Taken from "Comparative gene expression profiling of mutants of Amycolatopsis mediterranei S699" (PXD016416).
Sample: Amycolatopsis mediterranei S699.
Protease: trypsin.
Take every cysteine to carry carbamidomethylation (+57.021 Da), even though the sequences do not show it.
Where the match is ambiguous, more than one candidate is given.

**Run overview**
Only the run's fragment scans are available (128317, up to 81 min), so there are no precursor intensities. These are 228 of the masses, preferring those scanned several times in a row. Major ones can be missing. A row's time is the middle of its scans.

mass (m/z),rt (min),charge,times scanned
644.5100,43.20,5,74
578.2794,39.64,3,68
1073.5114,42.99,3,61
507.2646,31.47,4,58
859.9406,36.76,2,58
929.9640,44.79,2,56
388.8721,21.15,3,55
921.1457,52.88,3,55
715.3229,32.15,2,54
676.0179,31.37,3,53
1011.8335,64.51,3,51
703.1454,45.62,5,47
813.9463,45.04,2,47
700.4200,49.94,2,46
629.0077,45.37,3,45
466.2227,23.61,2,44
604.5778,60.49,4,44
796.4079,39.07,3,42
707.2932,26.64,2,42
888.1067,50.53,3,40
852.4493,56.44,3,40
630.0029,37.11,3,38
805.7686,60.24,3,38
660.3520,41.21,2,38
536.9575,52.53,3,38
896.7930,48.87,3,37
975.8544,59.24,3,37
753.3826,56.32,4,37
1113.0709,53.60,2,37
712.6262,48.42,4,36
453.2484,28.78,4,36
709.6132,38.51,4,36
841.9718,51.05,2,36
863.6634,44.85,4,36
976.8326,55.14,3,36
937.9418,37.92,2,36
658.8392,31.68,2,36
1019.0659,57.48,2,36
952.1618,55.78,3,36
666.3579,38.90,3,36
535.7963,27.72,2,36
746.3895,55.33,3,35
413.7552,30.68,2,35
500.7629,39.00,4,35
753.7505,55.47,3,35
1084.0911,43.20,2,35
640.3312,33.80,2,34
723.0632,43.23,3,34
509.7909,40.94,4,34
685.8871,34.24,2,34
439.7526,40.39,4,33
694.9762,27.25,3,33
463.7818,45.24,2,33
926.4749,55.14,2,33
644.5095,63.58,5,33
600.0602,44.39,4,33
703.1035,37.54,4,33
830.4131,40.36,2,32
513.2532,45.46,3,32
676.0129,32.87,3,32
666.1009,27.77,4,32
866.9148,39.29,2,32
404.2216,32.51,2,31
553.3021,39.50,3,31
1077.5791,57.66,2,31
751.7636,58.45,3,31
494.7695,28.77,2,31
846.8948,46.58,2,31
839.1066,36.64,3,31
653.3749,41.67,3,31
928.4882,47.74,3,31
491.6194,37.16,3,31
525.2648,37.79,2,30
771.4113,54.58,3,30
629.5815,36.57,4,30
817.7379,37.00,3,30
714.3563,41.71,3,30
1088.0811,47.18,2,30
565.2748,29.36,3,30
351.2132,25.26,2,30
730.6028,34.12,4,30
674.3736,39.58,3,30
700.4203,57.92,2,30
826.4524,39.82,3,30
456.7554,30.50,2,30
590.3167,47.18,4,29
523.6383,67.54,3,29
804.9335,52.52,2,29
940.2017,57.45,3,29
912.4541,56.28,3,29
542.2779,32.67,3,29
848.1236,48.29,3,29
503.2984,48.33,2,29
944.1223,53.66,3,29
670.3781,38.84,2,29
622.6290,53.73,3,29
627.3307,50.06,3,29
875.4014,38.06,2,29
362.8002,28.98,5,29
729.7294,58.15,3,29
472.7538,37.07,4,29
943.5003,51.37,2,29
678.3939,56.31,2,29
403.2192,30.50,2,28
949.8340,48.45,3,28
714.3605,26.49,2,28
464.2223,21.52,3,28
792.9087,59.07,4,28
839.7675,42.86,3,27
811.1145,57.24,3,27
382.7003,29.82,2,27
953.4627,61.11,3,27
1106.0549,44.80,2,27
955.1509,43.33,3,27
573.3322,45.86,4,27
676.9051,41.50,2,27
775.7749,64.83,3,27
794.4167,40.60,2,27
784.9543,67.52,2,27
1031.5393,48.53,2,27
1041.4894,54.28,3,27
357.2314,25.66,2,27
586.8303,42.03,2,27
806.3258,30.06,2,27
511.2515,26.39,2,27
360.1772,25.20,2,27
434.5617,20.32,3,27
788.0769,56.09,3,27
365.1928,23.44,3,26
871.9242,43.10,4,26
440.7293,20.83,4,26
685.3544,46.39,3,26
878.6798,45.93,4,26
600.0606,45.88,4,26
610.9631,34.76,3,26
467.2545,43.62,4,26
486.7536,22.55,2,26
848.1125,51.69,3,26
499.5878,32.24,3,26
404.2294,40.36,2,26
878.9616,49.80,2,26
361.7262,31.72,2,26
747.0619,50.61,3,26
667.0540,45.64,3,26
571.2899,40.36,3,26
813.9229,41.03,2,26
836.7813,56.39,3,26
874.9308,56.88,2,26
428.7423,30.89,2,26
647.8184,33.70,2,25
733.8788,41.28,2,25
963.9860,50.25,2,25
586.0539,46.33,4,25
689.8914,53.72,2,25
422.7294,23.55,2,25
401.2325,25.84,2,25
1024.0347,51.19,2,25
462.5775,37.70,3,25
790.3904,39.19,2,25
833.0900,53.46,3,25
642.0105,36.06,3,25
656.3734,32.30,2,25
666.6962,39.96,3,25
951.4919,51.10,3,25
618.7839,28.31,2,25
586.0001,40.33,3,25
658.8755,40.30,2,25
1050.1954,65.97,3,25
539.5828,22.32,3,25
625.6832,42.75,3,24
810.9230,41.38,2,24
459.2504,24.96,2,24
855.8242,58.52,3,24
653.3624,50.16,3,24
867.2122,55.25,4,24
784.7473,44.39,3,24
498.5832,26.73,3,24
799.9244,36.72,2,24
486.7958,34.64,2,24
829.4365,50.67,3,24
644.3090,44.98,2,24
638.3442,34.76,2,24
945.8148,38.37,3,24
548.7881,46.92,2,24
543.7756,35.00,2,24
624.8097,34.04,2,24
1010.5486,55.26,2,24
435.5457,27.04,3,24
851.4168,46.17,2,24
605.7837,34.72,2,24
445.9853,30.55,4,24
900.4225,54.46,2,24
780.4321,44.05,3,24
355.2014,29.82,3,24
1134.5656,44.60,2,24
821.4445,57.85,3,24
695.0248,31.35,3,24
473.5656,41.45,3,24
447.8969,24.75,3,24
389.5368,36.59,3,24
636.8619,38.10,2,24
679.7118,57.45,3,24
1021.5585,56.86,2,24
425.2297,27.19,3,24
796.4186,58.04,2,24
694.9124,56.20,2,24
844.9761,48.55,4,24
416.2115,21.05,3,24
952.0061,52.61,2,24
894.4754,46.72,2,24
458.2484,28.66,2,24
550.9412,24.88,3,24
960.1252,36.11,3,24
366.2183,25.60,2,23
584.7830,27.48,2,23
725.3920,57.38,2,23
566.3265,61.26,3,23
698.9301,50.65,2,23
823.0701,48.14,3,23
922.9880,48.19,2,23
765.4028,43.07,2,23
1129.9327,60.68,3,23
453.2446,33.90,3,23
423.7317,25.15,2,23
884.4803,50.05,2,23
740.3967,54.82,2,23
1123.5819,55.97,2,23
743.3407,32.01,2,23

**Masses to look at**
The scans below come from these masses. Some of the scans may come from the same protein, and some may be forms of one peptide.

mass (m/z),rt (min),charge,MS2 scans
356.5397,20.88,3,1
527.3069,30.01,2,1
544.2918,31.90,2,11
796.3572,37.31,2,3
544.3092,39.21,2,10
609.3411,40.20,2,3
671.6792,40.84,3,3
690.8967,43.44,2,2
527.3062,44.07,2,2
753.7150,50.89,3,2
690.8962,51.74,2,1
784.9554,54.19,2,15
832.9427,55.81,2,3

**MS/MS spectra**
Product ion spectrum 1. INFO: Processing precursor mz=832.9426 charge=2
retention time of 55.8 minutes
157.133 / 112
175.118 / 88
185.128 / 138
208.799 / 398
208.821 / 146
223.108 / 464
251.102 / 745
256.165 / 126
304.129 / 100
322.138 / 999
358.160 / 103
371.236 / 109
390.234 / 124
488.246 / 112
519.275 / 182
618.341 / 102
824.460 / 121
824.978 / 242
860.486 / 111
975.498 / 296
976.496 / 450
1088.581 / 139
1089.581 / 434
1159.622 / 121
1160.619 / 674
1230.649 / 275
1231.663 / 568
Likeliest peptide: SYALAALDELVESGVK
Match confidence: firm
Fragment assignments:
157.133	int AL-CO
185.128	int AL
223.108	a2
251.102	b2
256.165	int ALA
304.129	b3-H2O
322.138	b3
358.160	int LDE
390.234	y4
488.246	y9²⁺
519.275	y5
618.341	y6
975.498	y9
1088.581	y10
1159.622	y11
1230.649	y12

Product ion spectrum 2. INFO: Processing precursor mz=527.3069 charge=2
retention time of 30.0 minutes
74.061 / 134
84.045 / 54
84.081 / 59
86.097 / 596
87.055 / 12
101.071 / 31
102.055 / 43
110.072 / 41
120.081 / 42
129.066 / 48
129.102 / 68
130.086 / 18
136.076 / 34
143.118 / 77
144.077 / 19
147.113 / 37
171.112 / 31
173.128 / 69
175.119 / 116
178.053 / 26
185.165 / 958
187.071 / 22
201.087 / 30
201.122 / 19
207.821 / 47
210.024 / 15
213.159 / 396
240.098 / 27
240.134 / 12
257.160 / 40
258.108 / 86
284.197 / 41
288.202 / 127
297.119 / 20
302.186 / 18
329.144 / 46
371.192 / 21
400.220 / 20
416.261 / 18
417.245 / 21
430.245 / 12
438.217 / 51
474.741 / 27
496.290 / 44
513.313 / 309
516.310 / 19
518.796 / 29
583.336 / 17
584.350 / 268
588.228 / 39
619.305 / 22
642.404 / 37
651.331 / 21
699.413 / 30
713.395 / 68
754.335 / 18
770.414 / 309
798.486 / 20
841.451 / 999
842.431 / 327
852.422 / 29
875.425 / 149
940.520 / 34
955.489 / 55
Likeliest peptide: LVAGEAPAAVR
Match confidence: firm
Fragment assignments:
84.045	Imm-E-H2O
86.097	Imm-L/I
101.071	int AG-CO
102.055	Imm-E
129.066	int AG
143.118	int VA-CO
171.112	int VA
175.119	y1
185.165	a2
187.071	int GE
201.087	int EA
213.159	b2
240.098	int AGE-H2O
240.134	int APA
257.160	y5²⁺
258.108	int AGE
284.197	b3
329.144	int AGEA
416.261	y4
496.290	y5-NH3
513.313	y5
518.796	prec-NH3²⁺
584.350	y6
713.395	y7
770.414	y8
841.451	y9
940.520	y10

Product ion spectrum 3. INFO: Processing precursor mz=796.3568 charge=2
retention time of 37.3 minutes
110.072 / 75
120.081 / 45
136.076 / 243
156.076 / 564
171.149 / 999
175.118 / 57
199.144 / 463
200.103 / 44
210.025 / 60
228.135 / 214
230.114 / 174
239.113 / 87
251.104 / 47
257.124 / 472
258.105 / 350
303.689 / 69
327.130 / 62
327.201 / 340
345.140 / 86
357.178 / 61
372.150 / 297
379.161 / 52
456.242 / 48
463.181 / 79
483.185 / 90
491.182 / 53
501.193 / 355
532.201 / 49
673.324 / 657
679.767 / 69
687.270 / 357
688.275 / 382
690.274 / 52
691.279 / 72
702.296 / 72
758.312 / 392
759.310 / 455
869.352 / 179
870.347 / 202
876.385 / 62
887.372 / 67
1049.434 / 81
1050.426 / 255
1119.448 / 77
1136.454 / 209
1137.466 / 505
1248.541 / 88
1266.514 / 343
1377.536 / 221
Likeliest peptide: VVQESYQAWEDTH
Match confidence: firm
Fragment assignments:
110.072	Imm-H
136.076	Imm-Y
156.076	y1
171.149	a2
199.144	b2
200.103	int QA
228.135	int VQ
239.113	y2-H2O
251.104	int SY
257.124	y2
327.130	int QES-H2O
327.201	b3
345.140	int QES
357.178	int VQE
372.150	y3
379.161	int SYQ
456.242	b4
483.185	y4-H2O
501.193	y4
532.201	int WEDT
687.270	y5
688.275	y11-H2O²⁺
758.312	y6
869.352	y7-NH3
1049.434	y8
1119.448	y9-NH3
1136.454	y9

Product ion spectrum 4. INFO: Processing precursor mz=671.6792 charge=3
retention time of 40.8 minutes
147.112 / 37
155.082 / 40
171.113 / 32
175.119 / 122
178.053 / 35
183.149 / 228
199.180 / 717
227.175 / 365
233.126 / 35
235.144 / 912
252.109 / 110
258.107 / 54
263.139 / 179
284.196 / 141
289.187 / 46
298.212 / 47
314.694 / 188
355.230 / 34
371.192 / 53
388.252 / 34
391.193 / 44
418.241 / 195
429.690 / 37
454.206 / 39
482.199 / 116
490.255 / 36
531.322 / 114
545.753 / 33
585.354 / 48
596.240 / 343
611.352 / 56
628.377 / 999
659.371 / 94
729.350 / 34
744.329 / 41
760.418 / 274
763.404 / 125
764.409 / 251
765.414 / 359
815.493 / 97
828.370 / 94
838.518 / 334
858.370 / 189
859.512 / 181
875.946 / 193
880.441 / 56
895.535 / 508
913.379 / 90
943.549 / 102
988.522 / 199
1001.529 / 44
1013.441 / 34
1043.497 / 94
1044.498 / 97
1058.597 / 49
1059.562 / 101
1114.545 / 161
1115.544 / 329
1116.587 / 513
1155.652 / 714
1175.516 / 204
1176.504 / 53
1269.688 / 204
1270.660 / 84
Likeliest peptide: YVGDTAHNPYGPLPIATAR
Match confidence: firm
Fragment assignments:
155.082	int GP
175.119	y1
235.144	a2
252.109	int HN
263.139	b2
314.694	y6²⁺
418.241	y4
429.690	b8²⁺
531.322	y5
611.352	y6-NH3
628.377	y6
744.329	b7
838.518	y8
858.370	b8
875.946	y17²⁺
895.535	y9
1058.597	y10
1155.652	y11
1175.516	b11
1269.688	y12
Another precursor seems to contribute: LLGAEVTAEAVAAK (2+), giving y1 147.112, b2 227.175, b3 284.196, y3 289.187, y4 388.252, y7 659.371, y8 760.418, y11 1059.562, y12 1116.587

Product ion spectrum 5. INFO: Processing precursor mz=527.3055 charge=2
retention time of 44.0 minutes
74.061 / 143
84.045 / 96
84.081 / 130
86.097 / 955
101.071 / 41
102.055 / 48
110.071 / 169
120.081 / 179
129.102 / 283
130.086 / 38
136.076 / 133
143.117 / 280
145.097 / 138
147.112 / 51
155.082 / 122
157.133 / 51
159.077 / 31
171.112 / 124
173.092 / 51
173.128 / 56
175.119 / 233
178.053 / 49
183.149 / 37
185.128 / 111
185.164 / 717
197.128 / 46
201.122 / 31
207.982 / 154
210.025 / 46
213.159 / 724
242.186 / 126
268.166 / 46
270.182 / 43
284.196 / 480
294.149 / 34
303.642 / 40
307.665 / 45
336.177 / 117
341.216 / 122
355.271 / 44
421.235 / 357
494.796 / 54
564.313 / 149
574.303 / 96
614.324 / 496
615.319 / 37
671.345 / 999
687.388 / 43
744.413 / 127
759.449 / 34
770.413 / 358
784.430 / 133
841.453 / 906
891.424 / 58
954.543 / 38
Same precursor as scan 2, but 14 min later. Shared peaks include that scan's b2, b3, y1, y8 and y9.
Likeliest peptide: LVAGEAPAAVR
Match confidence: good
Fragment assignments:
84.045	Imm-E-H2O
86.097	Imm-L/I
102.055	Imm-E
143.117	int VA-CO
171.112	int VA
175.119	y1
185.164	a2
213.159	b2
284.196	b3
341.216	b4
421.235	y9²⁺
770.413	y8
841.453	y9

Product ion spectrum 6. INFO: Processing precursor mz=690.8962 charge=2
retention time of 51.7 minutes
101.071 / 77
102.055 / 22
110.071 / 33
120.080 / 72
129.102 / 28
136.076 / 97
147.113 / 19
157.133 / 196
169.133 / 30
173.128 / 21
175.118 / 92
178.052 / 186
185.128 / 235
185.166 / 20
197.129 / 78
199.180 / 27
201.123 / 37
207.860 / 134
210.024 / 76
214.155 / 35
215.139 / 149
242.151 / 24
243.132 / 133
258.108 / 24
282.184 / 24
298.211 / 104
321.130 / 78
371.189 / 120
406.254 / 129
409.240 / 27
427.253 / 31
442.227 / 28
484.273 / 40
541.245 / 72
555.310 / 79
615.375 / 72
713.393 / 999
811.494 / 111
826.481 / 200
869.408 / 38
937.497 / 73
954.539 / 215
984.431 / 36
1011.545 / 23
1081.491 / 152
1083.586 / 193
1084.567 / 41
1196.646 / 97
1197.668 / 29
Likeliest peptide: AILEQLPAEQLR
Match confidence: firm
Fragment assignments:
101.071	Imm-Q
102.055	Imm-E
157.133	a2
175.118	y1
185.128	b2
214.155	int QL-CO
215.139	int LE-CO
242.151	int QL
243.132	int LE
258.108	int EQ
298.211	b3
371.189	int LEQ
409.240	b4-H2O
427.253	b4
442.227	int AEQL
484.273	int ILEQ
555.310	b5
713.393	y6
826.481	y7
937.497	y8-NH3
954.539	y8
1083.586	y9
1196.646	y10

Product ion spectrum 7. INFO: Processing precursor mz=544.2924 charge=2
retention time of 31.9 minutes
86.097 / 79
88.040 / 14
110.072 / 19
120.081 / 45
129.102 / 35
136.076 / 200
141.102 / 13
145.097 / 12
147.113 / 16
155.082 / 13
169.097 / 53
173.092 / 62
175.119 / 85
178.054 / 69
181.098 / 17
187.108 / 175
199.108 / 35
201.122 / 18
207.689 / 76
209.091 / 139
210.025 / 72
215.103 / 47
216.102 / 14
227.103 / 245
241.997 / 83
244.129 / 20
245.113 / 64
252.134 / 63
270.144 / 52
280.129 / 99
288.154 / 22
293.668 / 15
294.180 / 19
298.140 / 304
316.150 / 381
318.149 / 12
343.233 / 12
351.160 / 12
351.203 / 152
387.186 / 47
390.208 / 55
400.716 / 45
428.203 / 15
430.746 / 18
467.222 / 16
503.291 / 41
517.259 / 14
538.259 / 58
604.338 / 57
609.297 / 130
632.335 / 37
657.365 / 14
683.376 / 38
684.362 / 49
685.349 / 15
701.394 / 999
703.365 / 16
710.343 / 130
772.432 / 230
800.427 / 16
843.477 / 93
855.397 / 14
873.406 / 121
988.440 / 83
Likeliest peptide: (+42.01)-TTAAPTISQR
Match confidence: firm
Fragment assignments:
86.097	Imm-L/I
141.102	int AP-CO
145.097	int TA-CO
155.082	int TA-H2O
169.097	int AP
173.092	int TA
175.119	y1
181.098	int PT-H2O
199.108	int PT
201.122	int IS
227.103	b2-H2O
244.129	int TAA
245.113	b2
252.134	int APT-H2O
270.144	int APT
288.154	a3
293.668	y5-H2O²⁺
298.140	b3-H2O
316.150	b3
351.203	y6²⁺
387.186	b4
390.208	y3
503.291	y4
604.338	y5
683.376	y6-H2O
684.362	y6-NH3
701.394	y6
772.432	y7
843.477	y8
Another precursor seems to contribute: VDYTAAYER (2+), giving b2 215.103, y3 467.222, y4 538.259, y5 609.297, y6 710.343, y7 873.406, y8 988.440

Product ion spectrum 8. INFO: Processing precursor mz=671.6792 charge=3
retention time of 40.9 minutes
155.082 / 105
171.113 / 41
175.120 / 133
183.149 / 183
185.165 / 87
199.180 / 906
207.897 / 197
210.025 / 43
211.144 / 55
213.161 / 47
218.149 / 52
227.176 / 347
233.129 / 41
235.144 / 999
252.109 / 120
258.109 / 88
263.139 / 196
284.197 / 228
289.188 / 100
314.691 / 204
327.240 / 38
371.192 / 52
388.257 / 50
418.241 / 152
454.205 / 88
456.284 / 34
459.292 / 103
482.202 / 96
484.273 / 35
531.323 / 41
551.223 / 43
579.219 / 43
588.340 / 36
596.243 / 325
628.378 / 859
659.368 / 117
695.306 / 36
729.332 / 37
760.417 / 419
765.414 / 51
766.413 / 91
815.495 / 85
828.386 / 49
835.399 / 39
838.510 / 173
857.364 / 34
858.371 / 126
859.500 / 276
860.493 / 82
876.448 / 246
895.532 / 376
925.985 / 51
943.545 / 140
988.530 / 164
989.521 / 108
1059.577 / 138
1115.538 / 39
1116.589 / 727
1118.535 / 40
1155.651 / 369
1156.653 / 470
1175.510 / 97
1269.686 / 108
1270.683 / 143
Same precursor as scan 4 and at about the same time. The peaks in common include that scan's y4, y5, y6, y6²⁺, y8, y9, y11 and y12.
Likeliest peptide: YVGDTAHNPYGPLPIATAR
Match confidence: firm
Fragment assignments:
175.120	y1
235.144	a2
263.139	b2
314.691	y6²⁺
418.241	y4
531.323	y5
628.378	y6
838.510	y8
858.371	b8
895.532	y9
1155.651	y11
1156.653	y11 isotope
1175.510	b11
1269.686	y12
1270.683	y12 isotope
Another precursor seems to contribute: LLGAEVTAEAVAAK (2+), giving y2 218.149, b2 227.176, b3 284.197, y3 289.188, y4 388.257, y5 459.292, b5 484.273, y7 659.368, y8 760.417, y10 988.530, y12 1116.589

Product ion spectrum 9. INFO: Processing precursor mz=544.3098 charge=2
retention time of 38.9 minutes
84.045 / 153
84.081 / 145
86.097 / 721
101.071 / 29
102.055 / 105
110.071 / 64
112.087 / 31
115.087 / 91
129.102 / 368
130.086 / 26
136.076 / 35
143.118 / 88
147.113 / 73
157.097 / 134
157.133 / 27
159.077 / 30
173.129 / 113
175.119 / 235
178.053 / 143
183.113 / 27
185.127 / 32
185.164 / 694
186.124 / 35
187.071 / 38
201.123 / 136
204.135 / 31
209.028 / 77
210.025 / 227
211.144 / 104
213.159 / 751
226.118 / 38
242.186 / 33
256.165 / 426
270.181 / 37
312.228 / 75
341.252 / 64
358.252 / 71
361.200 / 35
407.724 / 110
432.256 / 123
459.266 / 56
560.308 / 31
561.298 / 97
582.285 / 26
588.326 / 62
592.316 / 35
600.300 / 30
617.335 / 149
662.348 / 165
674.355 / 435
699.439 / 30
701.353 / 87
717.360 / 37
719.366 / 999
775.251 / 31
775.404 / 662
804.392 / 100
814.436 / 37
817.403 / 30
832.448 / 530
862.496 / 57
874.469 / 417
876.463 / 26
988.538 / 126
Likeliest peptide: VGVIGTEGTVR
Match confidence: firm
Fragment assignments:
84.045	Imm-E-H2O
86.097	Imm-L/I
102.055	Imm-E
112.087	Imm-R-NH3
129.102	a2
157.097	b2
159.077	int GT
173.129	int TV-CO
175.119	y1
183.113	int TV-H2O
187.071	int EG
201.123	int TV
256.165	b3
270.181	int GVI
407.724	y8-H2O²⁺
432.256	y4
561.298	y5
662.348	y6
701.353	y7-H2O
719.366	y7
814.436	b9
832.448	y8
988.538	y10
Another precursor seems to contribute: VLVTGGTGGIGR (2+), giving b2 213.159, b3 312.228, y5 459.266, y7 617.335, y8 674.355, y9 775.404, y10 874.469

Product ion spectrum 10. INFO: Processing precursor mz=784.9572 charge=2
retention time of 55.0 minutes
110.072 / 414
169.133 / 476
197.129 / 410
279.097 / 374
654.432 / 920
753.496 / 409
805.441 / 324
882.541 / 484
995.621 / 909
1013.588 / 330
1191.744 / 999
Likeliest peptide: YDVPVIEVVLPAVR
Match confidence: good
Fragment assignments:
169.133	int VP-CO
197.129	int VP
279.097	b2
654.432	y6
753.496	y7
882.541	y8
995.621	y9
1191.744	y11

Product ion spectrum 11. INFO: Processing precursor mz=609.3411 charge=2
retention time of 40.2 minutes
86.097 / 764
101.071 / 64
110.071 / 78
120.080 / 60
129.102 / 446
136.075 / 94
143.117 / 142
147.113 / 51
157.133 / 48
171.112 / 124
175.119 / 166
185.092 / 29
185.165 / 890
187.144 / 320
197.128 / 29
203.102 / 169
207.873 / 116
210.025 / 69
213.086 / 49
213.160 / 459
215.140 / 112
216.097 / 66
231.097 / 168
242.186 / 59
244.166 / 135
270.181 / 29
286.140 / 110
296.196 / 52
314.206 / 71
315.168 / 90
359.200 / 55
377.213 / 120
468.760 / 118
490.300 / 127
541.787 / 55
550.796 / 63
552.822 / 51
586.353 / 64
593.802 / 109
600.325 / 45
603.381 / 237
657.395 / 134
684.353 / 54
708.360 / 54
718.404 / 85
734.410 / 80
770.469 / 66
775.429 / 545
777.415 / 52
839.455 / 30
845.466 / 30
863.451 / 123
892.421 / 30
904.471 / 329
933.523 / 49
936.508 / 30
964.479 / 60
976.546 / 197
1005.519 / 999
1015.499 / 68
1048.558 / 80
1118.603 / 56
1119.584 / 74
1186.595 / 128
Likeliest peptide: VLTEGDLLTTR
Match confidence: firm
Fragment assignments:
86.097	Imm-L/I
175.119	y1
185.092	int TT-H2O
185.165	a2
187.144	int LT-CO
197.128	int LT-H2O
203.102	int TT
213.086	int TE-H2O
213.160	b2
215.140	int LT
231.097	int TE
286.140	int GDL
296.196	b3-H2O
314.206	b3
359.200	y3-H2O
377.213	y3
490.300	y4
550.796	y10-H2O²⁺
586.353	y5-NH3
603.381	y5
718.404	y6
775.429	y7
904.471	y8
1005.519	y9
1118.603	y10

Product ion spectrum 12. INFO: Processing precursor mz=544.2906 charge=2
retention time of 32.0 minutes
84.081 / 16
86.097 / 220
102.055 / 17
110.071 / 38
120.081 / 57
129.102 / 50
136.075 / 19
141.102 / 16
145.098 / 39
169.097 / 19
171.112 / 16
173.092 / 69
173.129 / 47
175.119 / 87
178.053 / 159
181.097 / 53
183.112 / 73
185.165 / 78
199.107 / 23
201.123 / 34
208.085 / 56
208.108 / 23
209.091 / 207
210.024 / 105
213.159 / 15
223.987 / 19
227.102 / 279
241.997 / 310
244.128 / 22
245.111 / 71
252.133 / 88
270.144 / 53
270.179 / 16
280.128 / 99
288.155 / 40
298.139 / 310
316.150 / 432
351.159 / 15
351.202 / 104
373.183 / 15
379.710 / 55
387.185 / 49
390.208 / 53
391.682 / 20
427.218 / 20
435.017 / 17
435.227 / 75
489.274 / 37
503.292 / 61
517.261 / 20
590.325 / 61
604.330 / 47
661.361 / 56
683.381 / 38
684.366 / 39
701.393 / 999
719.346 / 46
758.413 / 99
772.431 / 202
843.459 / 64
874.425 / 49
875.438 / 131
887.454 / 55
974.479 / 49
Same precursor as scan 7 and at about the same time. The peaks in common include that scan's b4, y1, y3, y4, y6, y6²⁺, y7 and y8.
Likeliest peptide: (+42.01)-TTAAPTISQR
Match confidence: firm
Fragment assignments:
86.097	Imm-L/I
141.102	int AP-CO
145.098	int TA-CO
169.097	int AP
171.112	int PT-CO
173.092	int TA
173.129	int IS-CO
175.119	y1
181.097	int PT-H2O
183.112	int IS-H2O
199.107	int PT
201.123	int IS
227.102	b2-H2O
244.128	int TAA
245.111	b2
252.133	int APT-H2O
270.144	int APT
288.155	a3
298.139	b3-H2O
316.150	b3
351.202	y6²⁺
373.183	y3-NH3
387.185	b4
390.208	y3
503.292	y4
683.381	y6-H2O
684.366	y6-NH3
701.393	y6
772.431	y7
843.459	y8

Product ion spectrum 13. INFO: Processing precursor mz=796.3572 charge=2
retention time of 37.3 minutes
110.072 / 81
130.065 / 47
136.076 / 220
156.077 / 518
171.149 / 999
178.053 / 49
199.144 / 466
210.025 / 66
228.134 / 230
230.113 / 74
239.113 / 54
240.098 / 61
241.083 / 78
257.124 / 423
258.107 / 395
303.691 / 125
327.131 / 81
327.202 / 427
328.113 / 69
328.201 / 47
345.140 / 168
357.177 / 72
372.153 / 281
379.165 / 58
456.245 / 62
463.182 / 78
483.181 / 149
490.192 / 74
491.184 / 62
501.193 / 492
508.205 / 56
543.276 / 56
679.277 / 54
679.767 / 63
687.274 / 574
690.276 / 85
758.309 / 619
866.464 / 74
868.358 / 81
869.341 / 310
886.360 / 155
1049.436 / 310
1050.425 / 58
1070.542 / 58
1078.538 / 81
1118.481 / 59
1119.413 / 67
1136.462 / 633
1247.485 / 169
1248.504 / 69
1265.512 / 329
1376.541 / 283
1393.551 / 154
Same precursor as scan 3 and at about the same time. Shared peaks include that scan's y1, y2, y3, y4, y5, y6, y8 and y9.
Likeliest peptide: VVQESYQAWEDTH
Match confidence: firm
Fragment assignments:
110.072	Imm-H
136.076	Imm-Y
156.077	y1
171.149	a2
199.144	b2
228.134	int VQ
230.113	int QE-CO
239.113	y2-H2O
240.098	int QE-H2O
257.124	y2
258.107	int QE
327.131	int QES-H2O
327.202	b3
345.140	int QES
357.177	int VQE
372.153	y3
456.245	b4
483.181	y4-H2O
501.193	y4
508.205	int QESY
543.276	b5
687.274	y5
758.309	y6
868.358	y7-H2O
869.341	y7-NH3
886.360	y7
1049.436	y8
1136.462	y9
1247.485	y10-H2O
1265.512	y10
1376.541	y11-NH3
1393.551	y11

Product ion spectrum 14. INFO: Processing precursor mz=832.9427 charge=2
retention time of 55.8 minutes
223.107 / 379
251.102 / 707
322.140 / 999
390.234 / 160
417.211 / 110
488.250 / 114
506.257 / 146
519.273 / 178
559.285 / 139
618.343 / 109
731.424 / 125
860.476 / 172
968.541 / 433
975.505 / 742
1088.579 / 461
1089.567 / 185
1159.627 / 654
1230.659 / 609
The same precursor as scan 1 and at about the same time. Shared peaks include that scan's y4, y5, y6, y9, y9²⁺, y10, y11 and y12.
Likeliest peptide: SYALAALDELVESGVK
Match confidence: firm
Fragment assignments:
223.107	a2
251.102	b2
322.140	b3
390.234	y4
417.211	b4-H2O
488.250	y9²⁺
506.257	b5
519.273	y5
559.285	b6-H2O
618.343	y6
731.424	y7
860.476	y8
975.505	y9
1088.579	y10
1159.627	y11
1230.659	y12

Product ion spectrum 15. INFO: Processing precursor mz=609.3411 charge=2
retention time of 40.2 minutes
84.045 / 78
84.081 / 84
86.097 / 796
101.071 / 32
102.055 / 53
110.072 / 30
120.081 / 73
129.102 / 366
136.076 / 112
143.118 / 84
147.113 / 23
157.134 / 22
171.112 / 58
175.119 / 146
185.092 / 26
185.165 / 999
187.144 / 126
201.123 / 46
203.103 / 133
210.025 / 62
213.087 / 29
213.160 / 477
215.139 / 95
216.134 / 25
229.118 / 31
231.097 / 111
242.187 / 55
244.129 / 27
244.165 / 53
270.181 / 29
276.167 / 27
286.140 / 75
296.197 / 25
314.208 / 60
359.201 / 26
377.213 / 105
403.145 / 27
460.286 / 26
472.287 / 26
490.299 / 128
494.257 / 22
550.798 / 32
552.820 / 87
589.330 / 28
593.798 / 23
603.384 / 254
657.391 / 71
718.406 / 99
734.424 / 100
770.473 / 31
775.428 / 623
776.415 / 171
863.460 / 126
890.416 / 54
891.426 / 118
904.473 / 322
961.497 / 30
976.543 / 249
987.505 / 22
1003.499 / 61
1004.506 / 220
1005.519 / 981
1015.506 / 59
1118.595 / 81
The same precursor as scan 11 and at about the same time. The peaks in common include that scan's y3, y4, y5, y6, y7, y8, y9 and y10.
Likeliest peptide: VLTEGDLLTTR
Match confidence: firm
Fragment assignments:
84.045	Imm-E-H2O
86.097	Imm-L/I
102.055	Imm-E
175.119	y1
185.092	int TT-H2O
185.165	a2
187.144	int LT-CO
201.123	int DL-CO
203.103	int TT
213.087	int TE-H2O
213.160	b2
215.139	int LT
229.118	int DL
231.097	int TE
276.167	y2
286.140	int GDL
296.197	b3-H2O
314.208	b3
359.201	y3-H2O
377.213	y3
403.145	int TEGD
472.287	y4-H2O
490.299	y4
494.257	y9-H2O²⁺
550.798	y10-H2O²⁺
603.384	y5
718.406	y6
775.428	y7
904.473	y8
987.505	y9-H2O
1005.519	y9
1118.595	y10
Another precursor seems to contribute: LVLDGEEVSVR (2+), giving y4 460.286, y5 589.330, y8 890.416, y9 1003.499

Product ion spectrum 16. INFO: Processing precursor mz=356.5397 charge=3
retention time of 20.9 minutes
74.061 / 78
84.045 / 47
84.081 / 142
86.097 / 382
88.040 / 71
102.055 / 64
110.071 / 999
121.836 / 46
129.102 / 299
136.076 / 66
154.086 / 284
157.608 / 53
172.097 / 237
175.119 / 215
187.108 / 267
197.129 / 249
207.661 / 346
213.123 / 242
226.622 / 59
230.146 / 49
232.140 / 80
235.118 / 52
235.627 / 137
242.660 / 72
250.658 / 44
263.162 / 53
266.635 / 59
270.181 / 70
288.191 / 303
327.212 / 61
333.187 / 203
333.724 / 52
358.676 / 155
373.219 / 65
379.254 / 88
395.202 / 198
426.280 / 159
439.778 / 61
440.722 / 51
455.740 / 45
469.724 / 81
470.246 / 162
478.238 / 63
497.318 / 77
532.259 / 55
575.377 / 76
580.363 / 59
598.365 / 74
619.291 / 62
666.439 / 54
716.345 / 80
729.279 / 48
Likeliest peptide: RAVVATHTGR
Match confidence: firm
Fragment assignments:
74.061	Imm-T
110.071	Imm-H
175.119	y1
226.622	y4-H2O²⁺
232.140	y2
235.627	y4²⁺
270.181	int AVV
327.212	b3
333.187	y3
426.280	b4
470.246	y4
497.318	b5
598.365	b6
Another precursor seems to contribute: DVHPSHYGR (3+), giving y3 395.202, y4 532.259, y5 619.291, y6 716.345

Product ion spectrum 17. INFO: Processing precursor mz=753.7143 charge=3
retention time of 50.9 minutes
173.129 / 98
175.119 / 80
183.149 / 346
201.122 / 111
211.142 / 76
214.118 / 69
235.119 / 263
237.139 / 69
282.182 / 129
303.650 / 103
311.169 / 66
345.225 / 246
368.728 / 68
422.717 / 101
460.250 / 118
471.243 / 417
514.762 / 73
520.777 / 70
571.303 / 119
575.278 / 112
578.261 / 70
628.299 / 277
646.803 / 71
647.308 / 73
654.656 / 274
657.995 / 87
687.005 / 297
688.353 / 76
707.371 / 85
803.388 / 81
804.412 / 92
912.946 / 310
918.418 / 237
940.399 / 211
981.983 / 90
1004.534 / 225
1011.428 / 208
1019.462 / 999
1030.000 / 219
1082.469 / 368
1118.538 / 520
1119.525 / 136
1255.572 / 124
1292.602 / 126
Likeliest peptide: ISPHDLDLLHVTDDIDDAVR
Match confidence: firm
Fragment assignments:
173.129	a2
175.119	y1
201.122	b2
235.119	int PH
345.225	y3
460.250	y4
571.303	b10²⁺
575.278	y5
628.299	y11²⁺
654.656	y17³⁺
687.005	y18³⁺
688.353	y6
803.388	y7
912.946	y16²⁺
918.418	y8
1004.534	b9
1019.462	y9
1030.000	y18²⁺
1118.538	y10
1255.572	y11

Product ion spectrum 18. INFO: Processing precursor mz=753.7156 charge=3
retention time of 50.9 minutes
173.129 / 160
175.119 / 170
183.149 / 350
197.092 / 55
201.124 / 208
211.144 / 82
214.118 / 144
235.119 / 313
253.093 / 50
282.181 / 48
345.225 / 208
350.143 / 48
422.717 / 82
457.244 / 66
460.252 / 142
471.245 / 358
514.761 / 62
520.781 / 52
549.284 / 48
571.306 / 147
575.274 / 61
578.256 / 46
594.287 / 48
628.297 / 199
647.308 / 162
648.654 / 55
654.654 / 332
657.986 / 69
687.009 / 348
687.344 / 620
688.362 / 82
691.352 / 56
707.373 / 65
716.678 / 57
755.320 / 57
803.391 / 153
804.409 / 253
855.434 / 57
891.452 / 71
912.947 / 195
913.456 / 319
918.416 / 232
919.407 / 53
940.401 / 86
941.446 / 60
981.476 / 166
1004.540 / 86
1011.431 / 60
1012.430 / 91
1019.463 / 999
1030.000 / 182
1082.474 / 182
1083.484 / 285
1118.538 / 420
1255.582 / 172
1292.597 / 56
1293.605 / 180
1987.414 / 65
Same precursor as scan 17 and at about the same time. The peaks in common include scan 17's y9, y10, y11, y11²⁺, y16²⁺, y17³⁺, y18²⁺ and y18³⁺.
Likeliest peptide: ISPHDLDLLHVTDDIDDAVR
Match confidence: firm
Fragment assignments:
173.129	a2
175.119	y1
201.124	b2
235.119	int PH
253.093	int HD
345.225	y3
350.143	int PHD
460.252	y4
571.306	b10²⁺
575.274	y5
578.256	int PHDLD
628.297	y11²⁺
654.654	y17³⁺
687.009	y18³⁺
687.344	y18³⁺ isotope
688.362	y6
803.391	y7
855.434	y15²⁺
891.452	b8
912.947	y16²⁺
913.456	y16²⁺ isotope
918.416	y8
981.476	y17²⁺
1004.540	b9
1019.463	y9
1030.000	y18²⁺
1118.538	y10
1255.582	y11

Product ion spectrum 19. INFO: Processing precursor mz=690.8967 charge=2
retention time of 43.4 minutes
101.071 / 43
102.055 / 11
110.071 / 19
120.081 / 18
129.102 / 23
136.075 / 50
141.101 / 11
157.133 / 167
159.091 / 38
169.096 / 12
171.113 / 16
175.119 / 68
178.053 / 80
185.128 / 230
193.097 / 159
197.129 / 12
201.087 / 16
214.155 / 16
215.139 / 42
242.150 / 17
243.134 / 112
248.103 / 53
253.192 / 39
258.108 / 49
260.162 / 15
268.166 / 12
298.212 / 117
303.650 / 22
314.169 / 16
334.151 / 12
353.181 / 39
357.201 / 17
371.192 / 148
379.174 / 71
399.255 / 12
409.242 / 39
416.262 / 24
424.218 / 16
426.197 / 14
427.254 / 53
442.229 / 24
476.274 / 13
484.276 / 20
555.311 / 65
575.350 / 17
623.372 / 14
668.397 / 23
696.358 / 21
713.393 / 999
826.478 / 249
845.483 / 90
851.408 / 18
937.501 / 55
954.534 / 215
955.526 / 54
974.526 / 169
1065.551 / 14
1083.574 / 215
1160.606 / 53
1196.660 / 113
Same precursor as scan 6, but 8 min earlier. The peaks in common include that scan's b4, b5, y1, y6, y7, y8, y9 and y10.
Likeliest peptide: AILEQLPAEQLR
Match confidence: firm
Fragment assignments:
101.071	Imm-Q
102.055	Imm-E
141.101	int PA-CO
157.133	a2
169.096	int PA
175.119	y1
185.128	b2
201.087	int AE
214.155	int QL-CO
215.139	int LE-CO
242.150	int QL
243.134	int LE
258.108	int EQ
298.212	b3
353.181	int LEQ-H2O
357.201	y6²⁺
371.192	int LEQ
409.242	b4-H2O
416.262	y3
426.197	int PAEQ
427.254	b4
442.229	int AEQL
484.276	int ILEQ
555.311	b5
668.397	b6
713.393	y6
826.478	y7
937.501	y8-NH3
954.534	y8
1083.574	y9
1196.660	y10

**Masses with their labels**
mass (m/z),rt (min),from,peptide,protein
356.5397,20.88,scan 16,RAVVATHTGR,murI
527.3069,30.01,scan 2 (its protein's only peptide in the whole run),LVAGEAPAAVR,TetR family transcriptional regulator (A0A9R0U817) (rests on one peptide)
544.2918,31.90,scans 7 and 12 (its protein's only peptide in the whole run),(+42.01)-TTAAPTISQR,cytochrome-c oxidase (A0A9R0NU96) (rests on one peptide)
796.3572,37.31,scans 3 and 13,VVQESYQAWEDTH,Cytokinin riboside 5'-monophosphate phosphoribohydrolase (A0A9R0U6F5)
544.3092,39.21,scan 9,VGVIGTEGTVR,murI
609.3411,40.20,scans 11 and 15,VLTEGDLLTTR,murI
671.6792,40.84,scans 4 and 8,YVGDTAHNPYGPLPIATAR,murI
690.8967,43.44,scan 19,AILEQLPAEQLR,murI
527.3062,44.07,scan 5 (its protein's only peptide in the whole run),LVAGEAPAAVR,TetR family transcriptional regulator (A0A9R0U817) (rests on one peptide)
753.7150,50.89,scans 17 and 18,ISPHDLDLLHVTDDIDDAVR,Cytokinin riboside 5'-monophosphate phosphoribohydrolase (A0A9R0U6F5)
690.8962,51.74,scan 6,AILEQLPAEQLR,murI
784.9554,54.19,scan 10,YDVPVIEVVLPAVR,murI
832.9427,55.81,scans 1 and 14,SYALAALDELVESGVK,murI

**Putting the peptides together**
- Scans 1, 4, 6, 8, 9, 10, 11, 14, 15, 16 and 19: 7 peptides of Glutamate racemase (murI, A0A9R0P509). These scans cover residues 25-71, 92-126 and 221-231 of its 268 residues.
- Scans 3, 13, 17 and 18: 2 peptides of Cytokinin riboside 5'-monophosphate phosphoribohydrolase (RAM_05295, A0A9R0U6F5). These scans cover residues 229-261 of its 261 residues.